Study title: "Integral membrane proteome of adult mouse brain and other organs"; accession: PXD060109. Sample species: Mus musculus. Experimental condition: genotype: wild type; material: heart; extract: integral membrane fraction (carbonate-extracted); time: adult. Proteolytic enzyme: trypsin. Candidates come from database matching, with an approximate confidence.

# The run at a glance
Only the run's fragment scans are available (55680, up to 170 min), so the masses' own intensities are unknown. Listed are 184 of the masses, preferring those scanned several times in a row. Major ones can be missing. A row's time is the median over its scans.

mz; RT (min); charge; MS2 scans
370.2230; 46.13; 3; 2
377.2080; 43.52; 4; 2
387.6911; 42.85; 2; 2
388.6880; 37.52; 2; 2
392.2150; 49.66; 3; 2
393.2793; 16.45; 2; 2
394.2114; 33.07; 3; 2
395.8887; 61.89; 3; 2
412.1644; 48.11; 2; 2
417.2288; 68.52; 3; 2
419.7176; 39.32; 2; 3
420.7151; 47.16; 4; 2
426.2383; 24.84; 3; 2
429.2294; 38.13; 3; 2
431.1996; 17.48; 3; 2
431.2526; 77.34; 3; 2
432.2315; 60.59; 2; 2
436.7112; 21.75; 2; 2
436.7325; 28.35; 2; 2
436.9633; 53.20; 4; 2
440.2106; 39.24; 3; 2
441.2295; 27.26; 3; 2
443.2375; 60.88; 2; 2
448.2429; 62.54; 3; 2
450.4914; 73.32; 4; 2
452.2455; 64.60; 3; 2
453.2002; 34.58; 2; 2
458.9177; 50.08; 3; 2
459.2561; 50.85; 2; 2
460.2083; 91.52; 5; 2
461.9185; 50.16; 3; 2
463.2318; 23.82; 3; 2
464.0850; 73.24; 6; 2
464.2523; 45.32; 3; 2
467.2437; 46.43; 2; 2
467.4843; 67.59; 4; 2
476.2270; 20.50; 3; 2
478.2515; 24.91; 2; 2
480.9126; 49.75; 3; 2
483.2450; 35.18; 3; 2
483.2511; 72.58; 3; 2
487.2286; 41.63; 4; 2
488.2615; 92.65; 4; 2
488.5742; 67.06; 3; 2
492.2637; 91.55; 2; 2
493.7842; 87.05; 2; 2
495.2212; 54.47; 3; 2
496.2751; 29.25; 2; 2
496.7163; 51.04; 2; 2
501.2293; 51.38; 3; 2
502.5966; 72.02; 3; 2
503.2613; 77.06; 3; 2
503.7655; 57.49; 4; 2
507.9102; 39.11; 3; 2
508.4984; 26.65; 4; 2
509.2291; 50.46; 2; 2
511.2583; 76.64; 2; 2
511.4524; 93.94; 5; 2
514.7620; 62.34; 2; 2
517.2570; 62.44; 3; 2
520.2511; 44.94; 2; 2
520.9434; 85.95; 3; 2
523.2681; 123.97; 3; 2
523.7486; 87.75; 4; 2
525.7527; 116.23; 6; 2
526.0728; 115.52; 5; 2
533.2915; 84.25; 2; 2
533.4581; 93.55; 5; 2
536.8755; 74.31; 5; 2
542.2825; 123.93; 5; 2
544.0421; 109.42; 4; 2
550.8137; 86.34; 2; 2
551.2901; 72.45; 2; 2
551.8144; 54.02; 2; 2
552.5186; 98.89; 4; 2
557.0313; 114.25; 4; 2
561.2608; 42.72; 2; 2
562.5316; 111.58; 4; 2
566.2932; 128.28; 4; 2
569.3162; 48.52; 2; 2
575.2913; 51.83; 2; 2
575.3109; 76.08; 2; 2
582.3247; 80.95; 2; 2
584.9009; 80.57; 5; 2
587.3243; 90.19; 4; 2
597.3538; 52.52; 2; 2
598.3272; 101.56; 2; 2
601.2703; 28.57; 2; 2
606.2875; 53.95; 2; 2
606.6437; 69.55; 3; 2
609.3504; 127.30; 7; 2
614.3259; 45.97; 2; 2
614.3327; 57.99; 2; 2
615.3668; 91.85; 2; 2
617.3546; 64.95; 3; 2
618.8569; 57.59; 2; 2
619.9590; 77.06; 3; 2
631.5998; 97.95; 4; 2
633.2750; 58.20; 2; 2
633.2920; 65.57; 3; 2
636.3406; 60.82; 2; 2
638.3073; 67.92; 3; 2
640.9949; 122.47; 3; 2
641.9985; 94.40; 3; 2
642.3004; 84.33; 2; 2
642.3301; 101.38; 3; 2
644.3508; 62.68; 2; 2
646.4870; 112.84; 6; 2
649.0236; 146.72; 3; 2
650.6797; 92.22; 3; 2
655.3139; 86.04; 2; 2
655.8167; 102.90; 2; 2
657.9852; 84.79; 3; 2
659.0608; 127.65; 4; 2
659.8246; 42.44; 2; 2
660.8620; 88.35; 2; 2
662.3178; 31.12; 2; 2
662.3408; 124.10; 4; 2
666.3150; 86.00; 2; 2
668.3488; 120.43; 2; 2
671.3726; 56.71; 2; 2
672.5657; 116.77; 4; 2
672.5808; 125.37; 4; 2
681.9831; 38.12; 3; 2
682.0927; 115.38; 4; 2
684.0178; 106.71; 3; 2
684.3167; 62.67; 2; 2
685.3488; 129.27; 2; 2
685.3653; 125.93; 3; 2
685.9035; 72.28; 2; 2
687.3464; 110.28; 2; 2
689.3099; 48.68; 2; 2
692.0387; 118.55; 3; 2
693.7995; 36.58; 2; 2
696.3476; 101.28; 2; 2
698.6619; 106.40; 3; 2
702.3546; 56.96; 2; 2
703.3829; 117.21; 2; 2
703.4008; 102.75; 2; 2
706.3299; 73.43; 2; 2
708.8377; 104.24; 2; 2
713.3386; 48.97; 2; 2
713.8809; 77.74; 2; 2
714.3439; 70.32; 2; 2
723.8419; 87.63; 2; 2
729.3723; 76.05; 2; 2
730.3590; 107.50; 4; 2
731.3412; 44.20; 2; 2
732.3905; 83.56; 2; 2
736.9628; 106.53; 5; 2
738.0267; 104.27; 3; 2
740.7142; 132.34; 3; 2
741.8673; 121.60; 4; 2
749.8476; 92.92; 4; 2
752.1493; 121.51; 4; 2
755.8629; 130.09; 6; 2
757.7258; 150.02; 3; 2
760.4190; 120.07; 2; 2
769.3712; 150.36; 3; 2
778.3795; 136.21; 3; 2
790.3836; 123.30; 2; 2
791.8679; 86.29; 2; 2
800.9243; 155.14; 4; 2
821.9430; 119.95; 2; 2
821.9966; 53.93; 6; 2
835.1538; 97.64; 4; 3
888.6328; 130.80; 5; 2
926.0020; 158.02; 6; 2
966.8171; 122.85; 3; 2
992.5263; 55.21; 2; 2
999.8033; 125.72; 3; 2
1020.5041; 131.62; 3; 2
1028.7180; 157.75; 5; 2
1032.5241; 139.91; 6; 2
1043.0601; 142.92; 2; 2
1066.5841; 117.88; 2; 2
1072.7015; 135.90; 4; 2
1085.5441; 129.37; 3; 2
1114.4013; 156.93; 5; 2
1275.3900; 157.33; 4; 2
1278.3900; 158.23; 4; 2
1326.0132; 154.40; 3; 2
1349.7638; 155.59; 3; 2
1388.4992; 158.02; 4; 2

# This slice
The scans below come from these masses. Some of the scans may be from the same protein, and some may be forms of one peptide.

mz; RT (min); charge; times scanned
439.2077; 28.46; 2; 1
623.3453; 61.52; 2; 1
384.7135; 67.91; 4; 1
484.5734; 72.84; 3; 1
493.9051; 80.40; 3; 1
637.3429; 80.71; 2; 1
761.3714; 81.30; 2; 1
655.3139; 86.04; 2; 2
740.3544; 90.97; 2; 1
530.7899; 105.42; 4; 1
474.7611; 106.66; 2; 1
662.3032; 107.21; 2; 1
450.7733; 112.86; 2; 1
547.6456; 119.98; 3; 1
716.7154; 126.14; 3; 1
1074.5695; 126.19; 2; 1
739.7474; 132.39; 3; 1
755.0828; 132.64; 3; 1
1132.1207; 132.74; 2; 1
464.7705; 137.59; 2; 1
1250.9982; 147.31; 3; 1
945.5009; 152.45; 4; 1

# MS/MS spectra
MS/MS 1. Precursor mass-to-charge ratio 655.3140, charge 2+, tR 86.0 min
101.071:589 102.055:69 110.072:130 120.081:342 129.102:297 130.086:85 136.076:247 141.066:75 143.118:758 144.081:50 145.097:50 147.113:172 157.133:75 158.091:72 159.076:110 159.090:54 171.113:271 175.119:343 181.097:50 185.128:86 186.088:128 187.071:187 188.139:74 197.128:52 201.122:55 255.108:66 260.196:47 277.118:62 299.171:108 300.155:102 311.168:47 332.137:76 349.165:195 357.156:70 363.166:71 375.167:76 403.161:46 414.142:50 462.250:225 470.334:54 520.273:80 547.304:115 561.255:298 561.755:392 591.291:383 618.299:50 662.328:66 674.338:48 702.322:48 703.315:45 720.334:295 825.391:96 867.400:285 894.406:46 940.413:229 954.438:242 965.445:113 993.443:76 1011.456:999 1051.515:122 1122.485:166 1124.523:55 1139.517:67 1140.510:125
Potential peptides:
#1 GLQGSFEELC[+71.0371]R: 0.90
Protein: Long-chain-fatty-acid--CoA ligase 1 (Acsl1, P41216)
Fragment assignments:
175.119: y1
349.165: y2
462.250: y3
591.291: y4
720.334: y5
867.400: y6
954.438: y7
1011.456: y8
1139.517: y9
171.113: b2
299.171: b3
158.091: y1-NH3
332.137: y2-NH3
703.315: y5-NH3
993.443: y8-H2O
1122.485: y9-NH3
561.255: y9-H2O++
143.118: a2
186.088: QG internal
277.118: FE internal
101.071: Q immonium
102.055: E immonium
120.081: F immonium
561.755: y9-H2O++ iso1

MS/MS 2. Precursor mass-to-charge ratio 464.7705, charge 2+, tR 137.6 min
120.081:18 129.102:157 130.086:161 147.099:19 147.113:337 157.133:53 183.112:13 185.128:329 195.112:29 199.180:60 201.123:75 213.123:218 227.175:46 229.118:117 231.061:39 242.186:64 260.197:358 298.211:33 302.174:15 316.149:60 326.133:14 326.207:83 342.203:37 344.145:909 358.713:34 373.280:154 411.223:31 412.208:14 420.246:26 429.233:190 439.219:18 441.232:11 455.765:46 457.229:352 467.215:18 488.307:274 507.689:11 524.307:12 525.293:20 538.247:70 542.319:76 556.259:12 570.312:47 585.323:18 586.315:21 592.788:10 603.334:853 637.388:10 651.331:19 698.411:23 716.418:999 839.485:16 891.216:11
Potential peptides:
#1 [+27.9949]-AILDDLLK: 0.70
Protein: Long-chain-fatty-acid--CoA ligase 1 (Acsl1, P41216), if the peptide is right
Fragment assignments:
147.113: y1
260.197: y2
373.280: y3
488.307: y4
603.334: y5
302.174: y5++
716.418: y6
358.713: y6++
213.123: b2
326.207: b3
441.232: b4
556.259: b5
129.102: y1-H2O
130.086: y1-NH3
242.186: y2-H2O
585.323: y5-H2O
698.411: y6-H2O
195.112: b2-H2O
538.247: b5-H2O
651.331: b6-H2O
185.128: a2
298.211: a3
455.765: precursor-H2O++
199.180: IL-CO internal
201.123: LD-CO internal
227.175: IL internal
229.118: LD internal
231.061: DD internal
342.203: ILD internal
344.145: LDD internal
457.229: ILDD internal

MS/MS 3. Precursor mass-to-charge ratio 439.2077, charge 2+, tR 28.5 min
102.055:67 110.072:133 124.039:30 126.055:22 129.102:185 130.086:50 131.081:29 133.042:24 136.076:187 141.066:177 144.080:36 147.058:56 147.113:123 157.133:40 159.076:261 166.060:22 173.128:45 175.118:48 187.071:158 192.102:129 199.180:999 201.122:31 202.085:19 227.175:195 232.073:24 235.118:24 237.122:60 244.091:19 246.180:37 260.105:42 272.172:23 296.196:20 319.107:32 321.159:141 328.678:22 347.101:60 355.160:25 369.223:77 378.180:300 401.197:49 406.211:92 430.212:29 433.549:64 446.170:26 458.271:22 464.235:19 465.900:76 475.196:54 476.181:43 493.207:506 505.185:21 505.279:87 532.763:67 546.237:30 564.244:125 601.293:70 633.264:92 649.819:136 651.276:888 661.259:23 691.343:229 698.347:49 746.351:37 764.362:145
Potential peptides:
#1 GEGEVC[+57.0215]VK: 0.99
Protein: Long-chain-fatty-acid--CoA ligase 1 (Acsl1, P41216)
Fragment assignments:
147.113: y1
246.180: y2
406.211: y3
505.279: y4
691.343: y6
187.071: b2
244.091: b3
129.102: y1-H2O
130.086: y1-NH3
159.076: a2
102.055: E immonium
133.042: C(cam) immonium

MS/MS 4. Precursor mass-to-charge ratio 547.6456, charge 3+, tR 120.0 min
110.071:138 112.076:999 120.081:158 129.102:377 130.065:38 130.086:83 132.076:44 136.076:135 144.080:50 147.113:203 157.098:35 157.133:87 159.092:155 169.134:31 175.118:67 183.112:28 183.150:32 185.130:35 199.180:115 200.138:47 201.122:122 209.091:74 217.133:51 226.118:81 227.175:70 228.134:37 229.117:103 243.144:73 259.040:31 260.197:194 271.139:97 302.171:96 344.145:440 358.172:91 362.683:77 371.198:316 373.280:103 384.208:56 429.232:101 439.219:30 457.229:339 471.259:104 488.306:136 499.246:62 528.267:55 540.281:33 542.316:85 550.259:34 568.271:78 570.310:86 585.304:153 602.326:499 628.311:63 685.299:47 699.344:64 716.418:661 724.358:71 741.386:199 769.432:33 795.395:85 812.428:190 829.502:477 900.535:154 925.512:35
Potential peptides:
#1 NKDINK[+27.9949]AILDDLLK: 0.90
Protein: Long-chain-fatty-acid--CoA ligase 1 (Acsl1, P41216)
Fragment assignments:
147.113: y1
260.197: y2
373.280: y3
488.306: y4
302.171: y5++
716.418: y6
829.502: y7
900.535: y8
243.144: b2
358.172: b3
471.259: b4
585.304: b5
741.386: b6
371.198: b6++
812.428: b7
925.512: b8
129.102: y1-H2O
130.086: y1-NH3
226.118: b2-NH3
568.271: b5-NH3
724.358: b6-NH3
362.683: b6-NH3++
795.395: b7-NH3
199.180: IL-CO internal
200.138: IN-CO internal
201.122: DI-CO internal
227.175: IL internal
228.134: IN internal
229.117: DI internal
271.139: NK[+27.9949] internal
344.145: LDD internal
457.229: ILDD internal

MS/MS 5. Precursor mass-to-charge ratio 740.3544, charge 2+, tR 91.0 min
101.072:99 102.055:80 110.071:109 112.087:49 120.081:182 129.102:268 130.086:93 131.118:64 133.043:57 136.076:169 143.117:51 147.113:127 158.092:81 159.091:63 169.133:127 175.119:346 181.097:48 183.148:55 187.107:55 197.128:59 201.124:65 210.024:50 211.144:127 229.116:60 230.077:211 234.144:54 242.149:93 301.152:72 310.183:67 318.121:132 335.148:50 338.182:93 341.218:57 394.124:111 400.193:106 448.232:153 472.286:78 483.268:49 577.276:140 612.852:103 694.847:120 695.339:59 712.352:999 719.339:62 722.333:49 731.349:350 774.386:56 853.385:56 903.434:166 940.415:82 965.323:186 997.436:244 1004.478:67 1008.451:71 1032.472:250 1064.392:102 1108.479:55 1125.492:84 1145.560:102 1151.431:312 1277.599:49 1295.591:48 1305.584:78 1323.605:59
Potential peptides:
#1 [+27.9949]-RGLQGSFEELC[+57.0215]R: 0.80
Protein: Long-chain-fatty-acid--CoA ligase 1 (Acsl1, P41216), if the peptide is right
Fragment assignments:
175.119: y1
335.148: y2
448.232: y3
577.276: y4
853.385: y6
940.415: y7
997.436: y8
1125.492: y9
1295.591: y11
483.268: b4
774.386: b7
903.434: b8
1032.472: b9
1145.560: b10
1305.584: b11
158.092: y1-NH3
318.121: y2-NH3
1108.479: y9-NH3
1277.599: y11-H2O
338.182: b3-NH3
1004.478: a9
731.349: precursor-H2O++
101.072: Q immonium
102.055: E immonium
112.087: R-NH3 immonium
120.081: F immonium
133.043: C(cam) immonium

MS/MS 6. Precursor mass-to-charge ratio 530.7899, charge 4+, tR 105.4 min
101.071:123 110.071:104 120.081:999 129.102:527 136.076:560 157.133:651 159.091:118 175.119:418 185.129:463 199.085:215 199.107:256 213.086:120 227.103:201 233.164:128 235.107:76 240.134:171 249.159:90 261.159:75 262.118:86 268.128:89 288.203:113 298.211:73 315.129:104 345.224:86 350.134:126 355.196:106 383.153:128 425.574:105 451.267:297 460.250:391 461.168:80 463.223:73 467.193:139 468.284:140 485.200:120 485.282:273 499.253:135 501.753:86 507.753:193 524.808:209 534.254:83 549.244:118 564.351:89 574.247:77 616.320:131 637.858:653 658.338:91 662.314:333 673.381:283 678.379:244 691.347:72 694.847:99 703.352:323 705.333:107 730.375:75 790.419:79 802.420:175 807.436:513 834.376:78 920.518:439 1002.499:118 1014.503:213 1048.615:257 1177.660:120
Potential peptides:
#1 LAQGEYIAPEKIENIYLR: 0.99
Protein: Long-chain-fatty-acid--CoA ligase 1 (Acsl1, P41216)
Fragment assignments:
175.119: y1
288.203: y2
451.267: y3
564.351: y4
807.436: y6
920.518: y7
1048.615: y8
524.808: y8++
1177.660: y9
637.858: y10++
425.574: y10+++
673.381: y11++
185.129: b2
499.253: b5
662.314: b6
157.133: a2
199.107: PE-CO internal
227.103: PE internal
315.129: QGE internal
350.134: GEY internal
355.196: PEK internal
468.284: PEKI internal
101.071: Q immonium
136.076: Y immonium

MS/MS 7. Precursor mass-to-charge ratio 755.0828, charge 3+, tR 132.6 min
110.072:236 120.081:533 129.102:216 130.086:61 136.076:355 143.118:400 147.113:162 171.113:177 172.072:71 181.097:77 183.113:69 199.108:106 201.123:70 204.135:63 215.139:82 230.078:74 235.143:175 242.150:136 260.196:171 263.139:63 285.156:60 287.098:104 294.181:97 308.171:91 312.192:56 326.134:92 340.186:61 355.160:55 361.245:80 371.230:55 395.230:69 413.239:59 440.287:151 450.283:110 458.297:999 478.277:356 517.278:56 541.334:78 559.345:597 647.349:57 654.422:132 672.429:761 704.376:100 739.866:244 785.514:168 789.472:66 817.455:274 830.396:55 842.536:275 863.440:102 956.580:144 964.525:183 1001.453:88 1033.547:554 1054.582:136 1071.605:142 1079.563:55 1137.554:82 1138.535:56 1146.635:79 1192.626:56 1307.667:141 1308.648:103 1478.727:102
Potential peptides:
#1 GIAVHPELFS[+27.9949]IDNGLLTPTLK: 0.85
Protein: Long-chain-fatty-acid--CoA ligase 1 (Acsl1, P41216)
Fragment assignments:
147.113: y1
260.196: y2
361.245: y3
458.297: y4
559.345: y5
672.429: y6
785.514: y7
842.536: y8
956.580: y9
1071.605: y10
171.113: b2
242.150: b3
478.277: b5
704.376: b7
817.455: b8
964.525: b9
1192.626: b11
1307.667: b12
1478.727: b14
739.866: b14++
129.102: y1-H2O
130.086: y1-NH3
440.287: y4-H2O
541.334: y5-H2O
654.422: y6-H2O
1054.582: y10-NH3
143.118: a2
450.283: a5
172.072: NG internal
181.097: TP-H2O internal
199.108: TP internal
215.139: LT internal
230.078: DN internal
285.156: NGL internal
287.098: DNG internal
294.181: LTP-H2O internal
308.171: AVH internal
312.192: LTP internal
340.186: PEL internal
413.239: LTPT internal
110.072: H immonium
120.081: F immonium

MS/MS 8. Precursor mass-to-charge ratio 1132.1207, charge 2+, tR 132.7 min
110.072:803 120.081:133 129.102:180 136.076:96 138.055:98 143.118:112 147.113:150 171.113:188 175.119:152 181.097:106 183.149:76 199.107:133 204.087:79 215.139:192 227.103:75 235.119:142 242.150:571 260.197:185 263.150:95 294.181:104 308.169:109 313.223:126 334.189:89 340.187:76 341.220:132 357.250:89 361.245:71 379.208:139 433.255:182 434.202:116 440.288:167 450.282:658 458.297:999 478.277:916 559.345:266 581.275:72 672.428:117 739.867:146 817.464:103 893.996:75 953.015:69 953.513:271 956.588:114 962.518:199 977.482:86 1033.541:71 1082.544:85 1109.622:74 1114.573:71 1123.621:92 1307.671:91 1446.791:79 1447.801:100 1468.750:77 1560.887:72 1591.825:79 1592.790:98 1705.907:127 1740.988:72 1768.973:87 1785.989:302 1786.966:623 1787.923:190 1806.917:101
Same neutral mass as scan 7, at another charge and at about the same time. Recurring here: that scan's b14++, y1, y2, y3, y4, y5, y6 and y9.
Potential peptides:
#1 GIAVHPELFS[+27.9949]IDNGLLTPTLK: 0.70
Protein: Long-chain-fatty-acid--CoA ligase 1 (Acsl1, P41216), if the peptide is right
Fragment assignments:
147.113: y1
260.197: y2
361.245: y3
458.297: y4
559.345: y5
672.428: y6
956.588: y9
1446.791: y13
171.113: b2
242.150: b3
341.220: b4
478.277: b5
817.464: b8
1307.671: b12
739.867: b14++
1591.825: b15
129.102: y1-H2O
440.288: y4-H2O
953.015: y17-H2O++
953.513: y17-NH3++
1787.923: b17-H2O
143.118: a2
313.223: a4
450.282: a5
1123.621: precursor-NH3++
181.097: TP-H2O internal
199.107: TP internal
215.139: LT internal
227.103: PE internal
235.119: HP internal
308.169: AVH internal
334.189: VHP internal
340.187: PEL internal
110.072: H immonium
120.081: F immonium
1447.801: y13 iso1

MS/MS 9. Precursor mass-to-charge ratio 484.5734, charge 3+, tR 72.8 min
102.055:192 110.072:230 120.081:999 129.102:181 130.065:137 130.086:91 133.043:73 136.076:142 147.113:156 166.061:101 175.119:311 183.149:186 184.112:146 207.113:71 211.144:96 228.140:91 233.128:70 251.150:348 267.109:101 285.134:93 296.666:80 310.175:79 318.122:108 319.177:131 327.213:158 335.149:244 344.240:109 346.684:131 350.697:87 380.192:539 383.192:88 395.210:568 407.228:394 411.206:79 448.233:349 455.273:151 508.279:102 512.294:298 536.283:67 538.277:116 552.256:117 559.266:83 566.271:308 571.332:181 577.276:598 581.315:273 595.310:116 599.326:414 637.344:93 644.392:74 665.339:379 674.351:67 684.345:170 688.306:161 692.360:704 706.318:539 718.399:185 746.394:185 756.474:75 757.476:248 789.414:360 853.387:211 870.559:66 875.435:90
Potential peptides:
#1 RGLQGSFEELC[+57.0215]R: 0.99
Protein: Long-chain-fatty-acid--CoA ligase 1 (Acsl1, P41216)
Fragment assignments:
175.119: y1
335.149: y2
448.233: y3
577.276: y4
706.318: y5
853.387: y6
327.213: b3
455.273: b4
228.140: b4++
512.294: b5
599.326: b6
746.394: b7
875.435: b8
318.122: y2-NH3
559.266: y4-H2O
688.306: y5-H2O
581.315: b6-H2O
571.332: a6
718.399: a7
102.055: E immonium
120.081: F immonium
133.043: C(cam) immonium
Likely interfering peptide: IHEWVPPSTPYK, 3+, precursor 485.25. Ions: y1 147.113, b2 251.150, y2 310.175, b3 380.192, y3 407.228, y4 508.279, b4 566.271, y5 595.310, b5 665.339, y6 692.360, y7 789.414

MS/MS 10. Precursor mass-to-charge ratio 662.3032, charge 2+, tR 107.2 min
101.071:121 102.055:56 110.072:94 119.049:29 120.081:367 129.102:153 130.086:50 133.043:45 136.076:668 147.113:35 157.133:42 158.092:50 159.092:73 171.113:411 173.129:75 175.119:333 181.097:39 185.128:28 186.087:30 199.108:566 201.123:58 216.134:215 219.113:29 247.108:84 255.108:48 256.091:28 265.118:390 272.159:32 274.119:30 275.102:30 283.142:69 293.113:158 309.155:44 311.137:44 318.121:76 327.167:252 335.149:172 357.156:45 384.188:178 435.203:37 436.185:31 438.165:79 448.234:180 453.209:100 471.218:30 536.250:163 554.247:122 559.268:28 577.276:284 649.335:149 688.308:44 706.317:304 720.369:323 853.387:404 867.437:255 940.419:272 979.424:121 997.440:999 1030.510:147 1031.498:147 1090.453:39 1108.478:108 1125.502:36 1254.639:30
Against scan 9, this peptide measures about 128.11 Da lighter. Shared peaks include that scan's y1, y2, y3, y4, y5 and y6. Moved by the same mass: scan 9's b3 to 199.108 (b2 here), b4 to 327.167 (b3 here), b5 to 384.188 (b4 here), b6 to 471.218 (b5 here).
Potential peptides:
#1 [+27.9949]-GLQGSFEELC[+57.0215]R: 0.85
Protein: Long-chain-fatty-acid--CoA ligase 1 (Acsl1, P41216)
Fragment assignments:
175.119: y1
335.149: y2
448.234: y3
577.276: y4
706.317: y5
853.387: y6
940.419: y7
997.440: y8
1125.502: y9
199.108: b2
327.167: b3
384.188: b4
471.218: b5
158.092: y1-NH3
318.121: y2-NH3
559.268: y4-H2O
688.308: y5-H2O
979.424: y8-H2O
1108.478: y9-NH3
554.247: y9-H2O++
181.097: b2-H2O
309.155: b3-H2O
453.209: b5-H2O
171.113: a2
186.087: QG internal
274.119: LC[+57.0215] internal
101.071: Q immonium
102.055: E immonium
120.081: F immonium
133.043: C(cam) immonium

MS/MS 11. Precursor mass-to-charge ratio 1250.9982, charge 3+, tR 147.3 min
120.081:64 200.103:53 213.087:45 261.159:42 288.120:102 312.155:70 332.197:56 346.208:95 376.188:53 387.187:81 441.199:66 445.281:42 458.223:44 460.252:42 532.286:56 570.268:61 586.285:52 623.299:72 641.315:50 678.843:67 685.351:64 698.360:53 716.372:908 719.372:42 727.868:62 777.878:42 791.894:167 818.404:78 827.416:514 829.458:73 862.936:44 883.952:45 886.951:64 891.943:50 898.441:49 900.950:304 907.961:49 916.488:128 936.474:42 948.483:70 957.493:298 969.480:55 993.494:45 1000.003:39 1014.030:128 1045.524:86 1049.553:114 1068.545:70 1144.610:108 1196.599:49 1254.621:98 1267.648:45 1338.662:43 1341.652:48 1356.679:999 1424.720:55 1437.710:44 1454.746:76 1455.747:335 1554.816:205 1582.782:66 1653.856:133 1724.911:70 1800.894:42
Potential peptides:
#1 SEAVAQVFVHGESLQAFLIAVVVPDVESLPSWAQK: 0.99
Protein: Long-chain-fatty-acid--CoA ligase 1 (Acsl1, P41216)
Fragment assignments:
346.208: y3
532.286: y4
716.372: y6
829.458: y7
916.488: y8
1045.524: y9
1144.610: y10
1356.679: y12
678.843: y12++
1455.747: y13
1554.816: y14
1724.911: y16
288.120: b3
387.187: b4
458.223: b5
586.285: b6
685.351: b7
1068.545: b10
1254.621: b12
1341.652: b13
727.868: b14++
1582.782: b15
791.894: b15++
827.416: b16++
1800.894: b17
900.950: b17++
957.493: b18++
1014.030: b19++
1049.553: b20++
698.360: y6-H2O
1338.662: y12-H2O
719.372: y13-H2O++
1437.710: b14-NH3
818.404: b16-H2O++
891.943: b17-H2O++
948.483: b18-H2O++
200.103: AQ internal
213.087: PD internal
261.159: FL internal
312.155: VPD internal
332.197: AFL internal
441.199: PDVE internal
445.281: AFLI internal
460.252: LQAF internal
570.268: PSWAQ internal
641.315: PDVESL internal
120.081: F immonium

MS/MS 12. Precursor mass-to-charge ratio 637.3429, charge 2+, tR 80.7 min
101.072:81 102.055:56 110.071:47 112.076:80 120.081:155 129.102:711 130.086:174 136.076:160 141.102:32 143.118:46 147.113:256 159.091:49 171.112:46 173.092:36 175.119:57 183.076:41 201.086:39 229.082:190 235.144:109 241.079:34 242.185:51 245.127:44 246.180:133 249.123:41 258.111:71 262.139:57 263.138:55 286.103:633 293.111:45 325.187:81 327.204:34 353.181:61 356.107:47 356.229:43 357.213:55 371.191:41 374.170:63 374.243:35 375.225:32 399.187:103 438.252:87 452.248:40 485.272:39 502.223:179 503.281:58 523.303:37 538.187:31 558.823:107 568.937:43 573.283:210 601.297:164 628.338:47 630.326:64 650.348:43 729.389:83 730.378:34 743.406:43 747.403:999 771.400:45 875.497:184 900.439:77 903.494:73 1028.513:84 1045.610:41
Potential peptides:
#1 [+27.9949]-EAGLKPFEQVK: 0.90
Protein: Long-chain-fatty-acid--CoA ligase 1 (Acsl1, P41216)
Fragment assignments:
147.113: y1
246.180: y2
374.243: y3
503.281: y4
650.348: y5
747.403: y6
875.497: y7
438.252: y7++
1045.610: y9
523.303: y9++
558.823: y10++
229.082: b2
286.103: b3
399.187: b4
771.400: b7
900.439: b8
1028.513: b9
129.102: y1-H2O
130.086: y1-NH3
356.229: y3-H2O
357.213: y3-NH3
485.272: y4-H2O
729.389: y6-H2O
730.378: y6-NH3
201.086: a2
258.111: a3
371.191: a4
743.406: a7
628.338: precursor-H2O++
143.118: GL-CO internal
171.112: GL internal
242.185: LK internal
245.127: PF internal
374.170: PFE internal
601.297: PFEQV internal
101.072: Q immonium
102.055: E immonium
120.081: F immonium

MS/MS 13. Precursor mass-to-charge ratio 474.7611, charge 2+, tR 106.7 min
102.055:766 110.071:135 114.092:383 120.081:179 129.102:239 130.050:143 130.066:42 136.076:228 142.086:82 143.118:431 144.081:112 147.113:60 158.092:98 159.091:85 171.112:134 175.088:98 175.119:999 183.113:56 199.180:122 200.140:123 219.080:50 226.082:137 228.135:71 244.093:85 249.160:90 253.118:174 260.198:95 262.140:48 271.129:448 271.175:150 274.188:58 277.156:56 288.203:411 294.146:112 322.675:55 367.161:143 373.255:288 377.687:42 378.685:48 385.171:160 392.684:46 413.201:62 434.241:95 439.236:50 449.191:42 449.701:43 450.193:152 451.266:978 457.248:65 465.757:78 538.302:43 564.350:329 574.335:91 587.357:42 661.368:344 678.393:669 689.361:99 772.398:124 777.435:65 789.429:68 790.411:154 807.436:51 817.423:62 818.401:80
Compared with scan 6, this peptide measures about 1171.62 Da lighter. The peaks in common include scan 6's y1, y2, y3, y4 and y6.
Potential peptides:
#1 [+27.9949]-IENIYLR: 0.85
Protein: Long-chain-fatty-acid--CoA ligase 1 (Acsl1, P41216) (or a close relative)
Fragment assignments:
175.119: y1
288.203: y2
451.266: y3
564.350: y4
678.393: y5
807.436: y6
142.086: b1
271.129: b2
385.171: b3
158.092: y1-NH3
271.175: y2-NH3
434.241: y3-NH3
661.368: y5-NH3
789.429: y6-H2O
790.411: y6-NH3
253.118: b2-H2O
367.161: b3-H2O
114.092: a1
465.757: precursor-H2O++
200.140: NI-CO internal
226.082: EN-H2O internal
228.135: NI internal
244.093: EN internal
249.160: IY-CO internal
277.156: IY internal
102.055: E immonium
136.076: Y immonium

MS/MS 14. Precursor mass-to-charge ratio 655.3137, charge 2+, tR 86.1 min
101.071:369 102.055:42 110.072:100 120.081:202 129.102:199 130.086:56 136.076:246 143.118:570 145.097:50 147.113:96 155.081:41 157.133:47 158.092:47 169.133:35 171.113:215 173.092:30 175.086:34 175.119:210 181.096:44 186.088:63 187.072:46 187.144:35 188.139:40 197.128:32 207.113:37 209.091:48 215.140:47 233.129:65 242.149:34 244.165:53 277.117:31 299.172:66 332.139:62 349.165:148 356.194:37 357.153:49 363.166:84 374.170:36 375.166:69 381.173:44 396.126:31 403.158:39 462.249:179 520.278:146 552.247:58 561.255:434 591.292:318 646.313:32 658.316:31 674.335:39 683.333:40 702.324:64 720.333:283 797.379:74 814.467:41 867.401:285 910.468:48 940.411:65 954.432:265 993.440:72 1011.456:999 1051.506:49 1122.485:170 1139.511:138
The same precursor as scan 1 and at about the same time. Recurring here: scan 1's y2, y3, y4, y5, y6, y7, y8 and y9.
Potential peptides:
#1 GLQGSFEELC[+71.0371]R: 0.90
Protein: Long-chain-fatty-acid--CoA ligase 1 (Acsl1, P41216)
Fragment assignments:
175.119: y1
349.165: y2
462.249: y3
591.292: y4
720.333: y5
867.401: y6
954.432: y7
1011.456: y8
1139.511: y9
171.113: b2
299.172: b3
356.194: b4
158.092: y1-NH3
332.139: y2-NH3
702.324: y5-H2O
993.440: y8-H2O
1122.485: y9-NH3
561.255: y9-H2O++
143.118: a2
646.313: precursor-H2O++
186.088: QG internal
242.149: LQ internal
277.117: FE internal
101.071: Q immonium
102.055: E immonium
120.081: F immonium

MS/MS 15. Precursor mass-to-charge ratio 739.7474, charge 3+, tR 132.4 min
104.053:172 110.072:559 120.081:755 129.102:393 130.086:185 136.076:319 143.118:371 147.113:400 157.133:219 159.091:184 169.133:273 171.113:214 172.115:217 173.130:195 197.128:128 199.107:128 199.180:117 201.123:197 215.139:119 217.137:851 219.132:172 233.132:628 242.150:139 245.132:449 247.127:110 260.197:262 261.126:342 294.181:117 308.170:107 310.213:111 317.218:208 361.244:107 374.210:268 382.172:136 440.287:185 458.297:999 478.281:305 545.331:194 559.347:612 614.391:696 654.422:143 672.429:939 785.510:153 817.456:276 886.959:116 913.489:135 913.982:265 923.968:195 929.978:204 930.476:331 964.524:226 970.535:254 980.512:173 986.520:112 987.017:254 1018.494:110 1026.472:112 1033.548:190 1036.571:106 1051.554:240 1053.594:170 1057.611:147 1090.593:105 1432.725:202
Relative to scan 7, this peptide measures about 46.01 Da lighter. Recurring here: scan 7's b9, y1, y2, y3, y4, y5, y6 and y7. Shifted by that mass: scan 7's b14 to 1432.725.
Potential peptides:
#1 GIAVHPELFSID[-18.0106]NGLLTPTLK: 0.85
Protein: Long-chain-fatty-acid--CoA ligase 1 (Acsl1, P41216)
Fragment assignments:
147.113: y1
260.197: y2
361.244: y3
458.297: y4
559.347: y5
672.429: y6
785.510: y7
1053.594: y10
171.113: b2
242.150: b3
478.281: b5
817.456: b8
964.524: b9
1051.554: b10
1432.725: b14
129.102: y1-H2O
130.086: y1-NH3
440.287: y4-H2O
654.422: y6-H2O
1036.571: y10-NH3
1033.548: b10-H2O
143.118: a2
173.130: SI-CO internal
197.128: LT-H2O internal
199.107: TP internal
201.123: SI internal
215.139: LT internal
308.170: AVH internal
382.172: ID[-18.0106]NG internal
110.072: H immonium
120.081: F immonium

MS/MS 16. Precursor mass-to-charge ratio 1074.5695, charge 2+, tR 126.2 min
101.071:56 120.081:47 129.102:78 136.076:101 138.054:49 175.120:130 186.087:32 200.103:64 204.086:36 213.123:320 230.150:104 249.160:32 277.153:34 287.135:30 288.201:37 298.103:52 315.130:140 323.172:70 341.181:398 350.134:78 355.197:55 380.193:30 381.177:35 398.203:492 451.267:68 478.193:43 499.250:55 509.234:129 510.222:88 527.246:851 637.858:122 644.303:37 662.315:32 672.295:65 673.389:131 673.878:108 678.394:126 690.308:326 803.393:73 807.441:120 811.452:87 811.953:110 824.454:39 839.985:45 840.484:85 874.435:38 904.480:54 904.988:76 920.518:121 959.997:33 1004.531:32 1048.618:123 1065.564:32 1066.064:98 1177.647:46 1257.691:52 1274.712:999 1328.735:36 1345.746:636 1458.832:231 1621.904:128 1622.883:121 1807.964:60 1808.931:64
Compared with scan 6, the neutral mass is about 27.99 Da heavier. The peaks in common include scan 6's y1, y2, y3, y6, y7, y8, y9 and y10++. Moved by the same mass: scan 6's b2 to 213.123, b5 to 527.246, b6 to 690.308.
Potential peptides:
#1 [+27.9949]-LAQGEYIAPEKIENIYLR: 0.90
Protein: Long-chain-fatty-acid--CoA ligase 1 (Acsl1, P41216)
Fragment assignments:
175.120: y1
288.201: y2
451.267: y3
678.394: y5
807.441: y6
920.518: y7
1048.618: y8
1177.647: y9
1274.712: y10
637.858: y10++
1345.746: y11
1458.832: y12
1621.904: y13
811.452: y13++
1807.964: y15
904.480: y15++
213.123: b2
341.181: b3
398.203: b4
527.246: b5
690.308: b6
803.393: b7
874.435: b8
1257.691: y10-NH3
1328.735: y11-NH3
959.997: y16-NH3++
323.172: b3-H2O
380.193: b4-H2O
381.177: b4-NH3
509.234: b5-H2O
510.222: b5-NH3
672.295: b6-H2O
499.250: a5
662.315: a6
1065.564: precursor-H2O++
1066.064: precursor-NH3++
186.087: QG internal
200.103: AQ internal
249.160: YI-CO internal
277.153: YI internal
315.130: QGE internal
350.134: GEY internal
355.197: PEK internal
478.193: QGEY internal
101.071: Q immonium
136.076: Y immonium
811.953: y13++ iso1
904.988: y15++ iso1

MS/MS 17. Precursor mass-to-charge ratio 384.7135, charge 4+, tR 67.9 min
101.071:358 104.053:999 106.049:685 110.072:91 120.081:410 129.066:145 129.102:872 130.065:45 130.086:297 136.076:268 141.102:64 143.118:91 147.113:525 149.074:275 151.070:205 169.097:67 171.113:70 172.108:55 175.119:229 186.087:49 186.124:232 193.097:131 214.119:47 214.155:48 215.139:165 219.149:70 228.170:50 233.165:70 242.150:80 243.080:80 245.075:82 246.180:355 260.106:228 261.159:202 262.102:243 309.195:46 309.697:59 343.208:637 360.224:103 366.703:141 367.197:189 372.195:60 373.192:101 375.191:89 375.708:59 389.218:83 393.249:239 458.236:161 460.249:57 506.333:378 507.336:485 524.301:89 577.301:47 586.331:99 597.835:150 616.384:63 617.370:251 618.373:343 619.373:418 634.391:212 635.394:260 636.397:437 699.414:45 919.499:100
Potential peptides:
#1 GANVFKGYLKDPAR: 0.99
Protein: Long-chain-fatty-acid--CoA ligase 1 (Acsl1, P41216)
Fragment assignments:
175.119: y1
343.208: y3
172.108: y3++
458.236: y4
586.331: y5
699.414: y6
919.499: y8
460.249: y8++
524.301: y9++
597.835: y10++
129.066: b2
101.071: a2
120.081: F immonium
136.076: Y immonium

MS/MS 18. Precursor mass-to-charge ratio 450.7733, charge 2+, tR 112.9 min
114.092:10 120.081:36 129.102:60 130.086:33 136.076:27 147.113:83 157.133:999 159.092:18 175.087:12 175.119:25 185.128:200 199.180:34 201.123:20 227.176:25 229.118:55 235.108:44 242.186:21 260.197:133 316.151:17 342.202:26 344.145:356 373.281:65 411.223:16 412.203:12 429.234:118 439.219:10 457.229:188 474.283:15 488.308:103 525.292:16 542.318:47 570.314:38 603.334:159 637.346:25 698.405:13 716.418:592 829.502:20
Compared with scan 4, the neutral mass is about 740.38 Da lighter. Recurring here: that scan's y1, y2, y3, y4, y6 and y7. Moved by the same mass: scan 4's b8 to 185.128 (b2 here).
Potential peptides:
#1 AILDDLLK: 0.99
Protein: Long-chain-fatty-acid--CoA ligase 1 (Acsl1, P41216)
Fragment assignments:
147.113: y1
260.197: y2
373.281: y3
488.308: y4
603.334: y5
716.418: y6
829.502: y7
185.128: b2
129.102: y1-H2O
130.086: y1-NH3
242.186: y2-H2O
698.405: y6-H2O
157.133: a2
199.180: IL-CO internal
201.123: LD-CO internal
227.176: IL internal
229.118: LD internal
342.202: ILD internal
344.145: LDD internal
457.229: ILDD internal

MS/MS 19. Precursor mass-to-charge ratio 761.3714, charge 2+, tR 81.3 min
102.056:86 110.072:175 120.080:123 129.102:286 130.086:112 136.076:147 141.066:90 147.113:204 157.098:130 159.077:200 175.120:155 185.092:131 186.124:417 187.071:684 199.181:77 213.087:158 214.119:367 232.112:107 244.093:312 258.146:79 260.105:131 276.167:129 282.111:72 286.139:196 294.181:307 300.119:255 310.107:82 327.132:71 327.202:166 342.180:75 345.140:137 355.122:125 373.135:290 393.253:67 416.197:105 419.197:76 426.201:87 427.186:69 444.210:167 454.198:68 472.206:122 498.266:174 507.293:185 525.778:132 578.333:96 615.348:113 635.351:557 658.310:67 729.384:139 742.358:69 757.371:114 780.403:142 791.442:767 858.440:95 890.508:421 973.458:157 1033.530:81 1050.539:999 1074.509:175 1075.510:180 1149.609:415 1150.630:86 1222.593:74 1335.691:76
Relative to scan 3, this peptide measures about 644.33 Da heavier. Recurring here: scan 3's b2, b3 and y1. Moved by the same mass: scan 3's y2 to 890.508 (y8 here), y3 to 1050.539 (y9 here), y4 to 1149.609 (y10 here).
Potential peptides:
#1 GEGEVC[+57.0215]VK[+27.9949]GANVFK: 0.90
Protein: Long-chain-fatty-acid--CoA ligase 1 (Acsl1, P41216)
Fragment assignments:
147.113: y1
294.181: y2
393.253: y3
507.293: y4
578.333: y5
635.351: y6
791.442: y7
890.508: y8
1050.539: y9
525.778: y9++
1149.609: y10
187.071: b2
244.093: b3
373.135: b4
472.206: b5
129.102: y1-H2O
130.086: y1-NH3
355.122: b4-H2O
454.198: b5-H2O
159.077: a2
345.140: a4
444.210: a5
186.124: K[+27.9949]G-CO internal
214.119: K[+27.9949]G internal
232.112: VC[+57.0215]-CO internal
260.105: VC[+57.0215] internal
286.139: GEV internal
342.180: GANV internal
416.197: C[+57.0215]VK[+27.9949] internal
102.056: E immonium
120.080: F immonium

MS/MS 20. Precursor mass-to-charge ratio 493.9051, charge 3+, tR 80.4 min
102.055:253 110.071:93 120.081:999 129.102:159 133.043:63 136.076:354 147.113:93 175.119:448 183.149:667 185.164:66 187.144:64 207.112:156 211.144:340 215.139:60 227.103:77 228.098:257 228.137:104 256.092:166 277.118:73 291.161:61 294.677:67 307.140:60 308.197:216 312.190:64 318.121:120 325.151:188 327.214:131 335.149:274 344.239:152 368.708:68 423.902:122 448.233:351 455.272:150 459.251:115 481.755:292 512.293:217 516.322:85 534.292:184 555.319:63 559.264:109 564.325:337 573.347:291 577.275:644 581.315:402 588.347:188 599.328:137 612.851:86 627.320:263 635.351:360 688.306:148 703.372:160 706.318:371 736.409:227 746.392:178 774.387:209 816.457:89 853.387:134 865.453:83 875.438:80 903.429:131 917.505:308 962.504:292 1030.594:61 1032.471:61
Relative to scan 9, the neutral mass is about 28.00 Da heavier. The peaks in common include scan 9's b4++, b5, y1, y2, y3, y4, y5 and y6. Shifted by that mass: scan 9's b6 to 627.320, b7 to 774.387, b8 to 903.429.
Potential peptides:
#1 RGLQGS[+27.9949]FEELC[+57.0215]R: 0.90
Protein: Long-chain-fatty-acid--CoA ligase 1 (Acsl1, P41216)
Fragment assignments:
175.119: y1
335.149: y2
448.233: y3
577.275: y4
706.318: y5
853.387: y6
327.214: b3
455.272: b4
228.137: b4++
512.293: b5
627.320: b6
774.387: b7
903.429: b8
1032.471: b9
318.121: y2-NH3
559.264: y4-H2O
688.306: y5-H2O
599.328: a6
746.392: a7
875.438: a8
102.055: E immonium
120.081: F immonium
133.043: C(cam) immonium

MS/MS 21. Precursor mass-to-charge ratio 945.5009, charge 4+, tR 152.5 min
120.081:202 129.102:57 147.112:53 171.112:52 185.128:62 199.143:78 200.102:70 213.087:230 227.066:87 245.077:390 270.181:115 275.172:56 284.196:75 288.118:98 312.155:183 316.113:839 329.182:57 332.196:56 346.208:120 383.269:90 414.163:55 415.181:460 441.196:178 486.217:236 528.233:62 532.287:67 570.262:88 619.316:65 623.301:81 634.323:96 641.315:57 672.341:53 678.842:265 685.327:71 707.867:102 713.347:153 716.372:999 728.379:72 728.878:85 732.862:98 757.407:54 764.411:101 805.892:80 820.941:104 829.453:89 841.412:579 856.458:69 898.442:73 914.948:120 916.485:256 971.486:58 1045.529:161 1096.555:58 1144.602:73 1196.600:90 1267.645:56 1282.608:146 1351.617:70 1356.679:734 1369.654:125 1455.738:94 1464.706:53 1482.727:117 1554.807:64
Against scan 11, this peptide measures about 28.00 Da heavier. The peaks in common include scan 11's y7, y8, y9, y10, y12, y12++, y13 and y14. Shifted by that mass: scan 11's b3 to 316.113, b4 to 415.181, b5 to 486.217, b7 to 713.347, b10 to 1096.555.
Potential peptides:
#1 [+27.9949]-SEAVAQVFVHGESLQAFLIAVVVPDVESLPSWAQK: 0.60
#2 S[+27.9949]EAVAQVFVHGESLQAFLIAVVVPDVESLPSWAQK: 0.30
Protein: Long-chain-fatty-acid--CoA ligase 1 (Acsl1, P41216)
Fragment assignments for the leading candidate:
147.112: y1
275.172: y2
346.208: y3
532.287: y4
619.316: y5
716.372: y6
829.453: y7
916.485: y8
1045.529: y9
1144.602: y10
1356.679: y12
678.842: y12++
1455.738: y13
728.379: y13++
1554.807: y14
245.077: b2
316.113: b3
415.181: b4
486.217: b5
713.347: b7
1096.555: b10
1282.608: b12
1369.654: b13
685.327: b13++
1482.727: b14
805.892: b15++
841.412: b16++
914.948: b17++
971.486: b18++
129.102: y1-H2O
329.182: y3-NH3
227.066: b2-H2O
1351.617: b13-H2O
1464.706: b14-H2O
732.862: b14-H2O++
288.118: a3
171.112: AV internal
185.128: IA internal
199.143: VV internal
200.102: AQ internal
213.087: PD internal
270.181: AVV internal
284.196: IAV internal
312.155: VPD internal
332.196: AFL internal
441.196: PDVE internal
528.233: PDVES internal
570.262: PSWAQ internal
641.315: PDVESL internal
120.081: F immonium
728.878: y13++ iso1

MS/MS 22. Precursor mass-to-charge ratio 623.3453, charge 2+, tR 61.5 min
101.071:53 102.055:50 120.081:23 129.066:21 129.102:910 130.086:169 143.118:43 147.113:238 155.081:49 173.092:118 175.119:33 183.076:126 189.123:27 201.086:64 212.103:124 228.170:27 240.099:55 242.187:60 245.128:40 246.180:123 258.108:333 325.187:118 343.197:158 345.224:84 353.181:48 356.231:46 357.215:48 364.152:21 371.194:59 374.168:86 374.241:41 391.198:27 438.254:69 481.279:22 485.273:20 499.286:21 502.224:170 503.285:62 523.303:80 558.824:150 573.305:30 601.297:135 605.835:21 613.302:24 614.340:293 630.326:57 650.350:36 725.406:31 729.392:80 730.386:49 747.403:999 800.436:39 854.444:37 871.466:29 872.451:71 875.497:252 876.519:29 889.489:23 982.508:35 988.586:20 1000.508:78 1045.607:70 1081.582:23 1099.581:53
Relative to scan 12, this peptide measures about 28.00 Da lighter. The peaks in common include scan 12's y4, y5, y6, y7, y7++, y9, y9++ and y10++. Moved by the same mass: scan 12's b2 to 201.086, b3 to 258.108, b4 to 371.194, b8 to 872.451, b9 to 1000.508.
Potential peptides:
#1 EAGLKPFEQVK: 0.99
Protein: Long-chain-fatty-acid--CoA ligase 1 (Acsl1, P41216)
Fragment assignments:
147.113: y1
246.180: y2
374.241: y3
503.285: y4
650.350: y5
747.403: y6
875.497: y7
438.254: y7++
988.586: y8
1045.607: y9
523.303: y9++
558.824: y10++
201.086: b2
258.108: b3
371.194: b4
499.286: b5
872.451: b8
1000.508: b9
1099.581: b10
129.102: y1-H2O
130.086: y1-NH3
228.170: y2-H2O
356.231: y3-H2O
357.215: y3-NH3
485.273: y4-H2O
729.392: y6-H2O
730.386: y6-NH3
183.076: b2-H2O
240.099: b3-H2O
353.181: b4-H2O
481.279: b5-H2O
725.406: b7-H2O
854.444: b8-H2O
982.508: b9-H2O
1081.582: b10-H2O
102.055: a1
173.092: a2
343.197: a4
614.340: precursor-H2O++
129.066: AG internal
242.187: LK internal
245.128: PF internal
374.168: PFE internal
601.297: PFEQV internal
101.071: Q immonium
120.081: F immonium

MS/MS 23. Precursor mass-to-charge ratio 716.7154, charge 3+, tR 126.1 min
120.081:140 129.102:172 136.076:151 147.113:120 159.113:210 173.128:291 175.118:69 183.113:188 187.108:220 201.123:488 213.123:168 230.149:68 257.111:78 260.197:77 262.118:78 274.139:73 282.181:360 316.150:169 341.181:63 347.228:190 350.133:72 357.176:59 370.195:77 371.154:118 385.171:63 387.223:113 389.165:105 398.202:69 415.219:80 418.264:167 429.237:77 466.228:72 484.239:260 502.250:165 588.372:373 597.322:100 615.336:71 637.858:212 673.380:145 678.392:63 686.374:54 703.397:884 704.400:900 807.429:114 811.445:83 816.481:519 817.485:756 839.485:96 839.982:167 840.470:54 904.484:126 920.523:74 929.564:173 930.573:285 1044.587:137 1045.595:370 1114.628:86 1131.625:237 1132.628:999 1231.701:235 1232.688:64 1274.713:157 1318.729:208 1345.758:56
Potential peptides:
#1 [+27.9949]-LAQGEYIAPEKIENIYLR: 0.35
Protein: Long-chain-fatty-acid--CoA ligase 1 (Acsl1, P41216), if the peptide is right
Fragment assignments:
175.118: y1
678.392: y5
807.429: y6
920.523: y7
1274.713: y10
637.858: y10++
1345.758: y11
673.380: y11++
811.445: y13++
904.484: y15++
213.123: b2
341.181: b3
398.202: b4
136.076: Y immonium

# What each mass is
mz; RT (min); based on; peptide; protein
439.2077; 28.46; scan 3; GEGEVC[+57.0215]VK; Acsl1
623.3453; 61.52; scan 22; EAGLKPFEQVK; Acsl1
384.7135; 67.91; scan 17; GANVFKGYLKDPAR; Acsl1
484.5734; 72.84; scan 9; RGLQGSFEELC[+57.0215]R; Acsl1
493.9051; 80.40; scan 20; RGLQGS[+27.9949]FEELC[+57.0215]R; Acsl1
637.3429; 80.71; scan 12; [+27.9949]-EAGLKPFEQVK; Acsl1
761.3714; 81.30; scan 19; GEGEVC[+57.0215]VK[+27.9949]GANVFK; Acsl1
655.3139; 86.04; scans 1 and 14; GLQGSFEELC[+71.0371]R; Acsl1
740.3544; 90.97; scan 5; [+27.9949]-RGLQGSFEELC[+57.0215]R (uncertain); Acsl1, if the peptide is right
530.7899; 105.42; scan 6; LAQGEYIAPEKIENIYLR; Acsl1
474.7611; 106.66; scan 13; [+27.9949]-IENIYLR; Acsl1 (or a close relative)
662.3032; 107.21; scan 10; [+27.9949]-GLQGSFEELC[+57.0215]R; Acsl1
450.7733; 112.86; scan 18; AILDDLLK; Acsl1
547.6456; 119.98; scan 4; NKDINK[+27.9949]AILDDLLK; Acsl1
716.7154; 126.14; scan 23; [+27.9949]-LAQGEYIAPEKIENIYLR (only a guess); Acsl1, if the peptide is right
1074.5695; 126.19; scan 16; [+27.9949]-LAQGEYIAPEKIENIYLR; Acsl1
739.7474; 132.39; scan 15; GIAVHPELFSID[-18.0106]NGLLTPTLK; Acsl1
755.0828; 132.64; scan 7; GIAVHPELFS[+27.9949]IDNGLLTPTLK; Acsl1
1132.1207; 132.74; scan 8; GIAVHPELFS[+27.9949]IDNGLLTPTLK (uncertain); Acsl1, if the peptide is right
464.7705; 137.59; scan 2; [+27.9949]-AILDDLLK (uncertain); Acsl1, if the peptide is right
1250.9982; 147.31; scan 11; SEAVAQVFVHGESLQAFLIAVVVPDVESLPSWAQK; Acsl1
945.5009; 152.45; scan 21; [+27.9949]-SEAVAQVFVHGESLQAFLIAVVVPDVESLPSWAQK (site uncertain); Acsl1

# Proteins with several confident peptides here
- Scans 1, 3, 4, 6, 7, 9, 10, 11, 12, 13, 14, 15, 16, 17, 18, 19, 20, 21 and 22: 12 peptides of Long-chain-fatty-acid--CoA ligase 1 (Acsl1, P41216). These scans cover residues 505-526, 563-641 and 645-676 of its 699 residues. 1 of the peptides could also come from a close relative. Scans 2, 5, 8 and 23 may belong here too.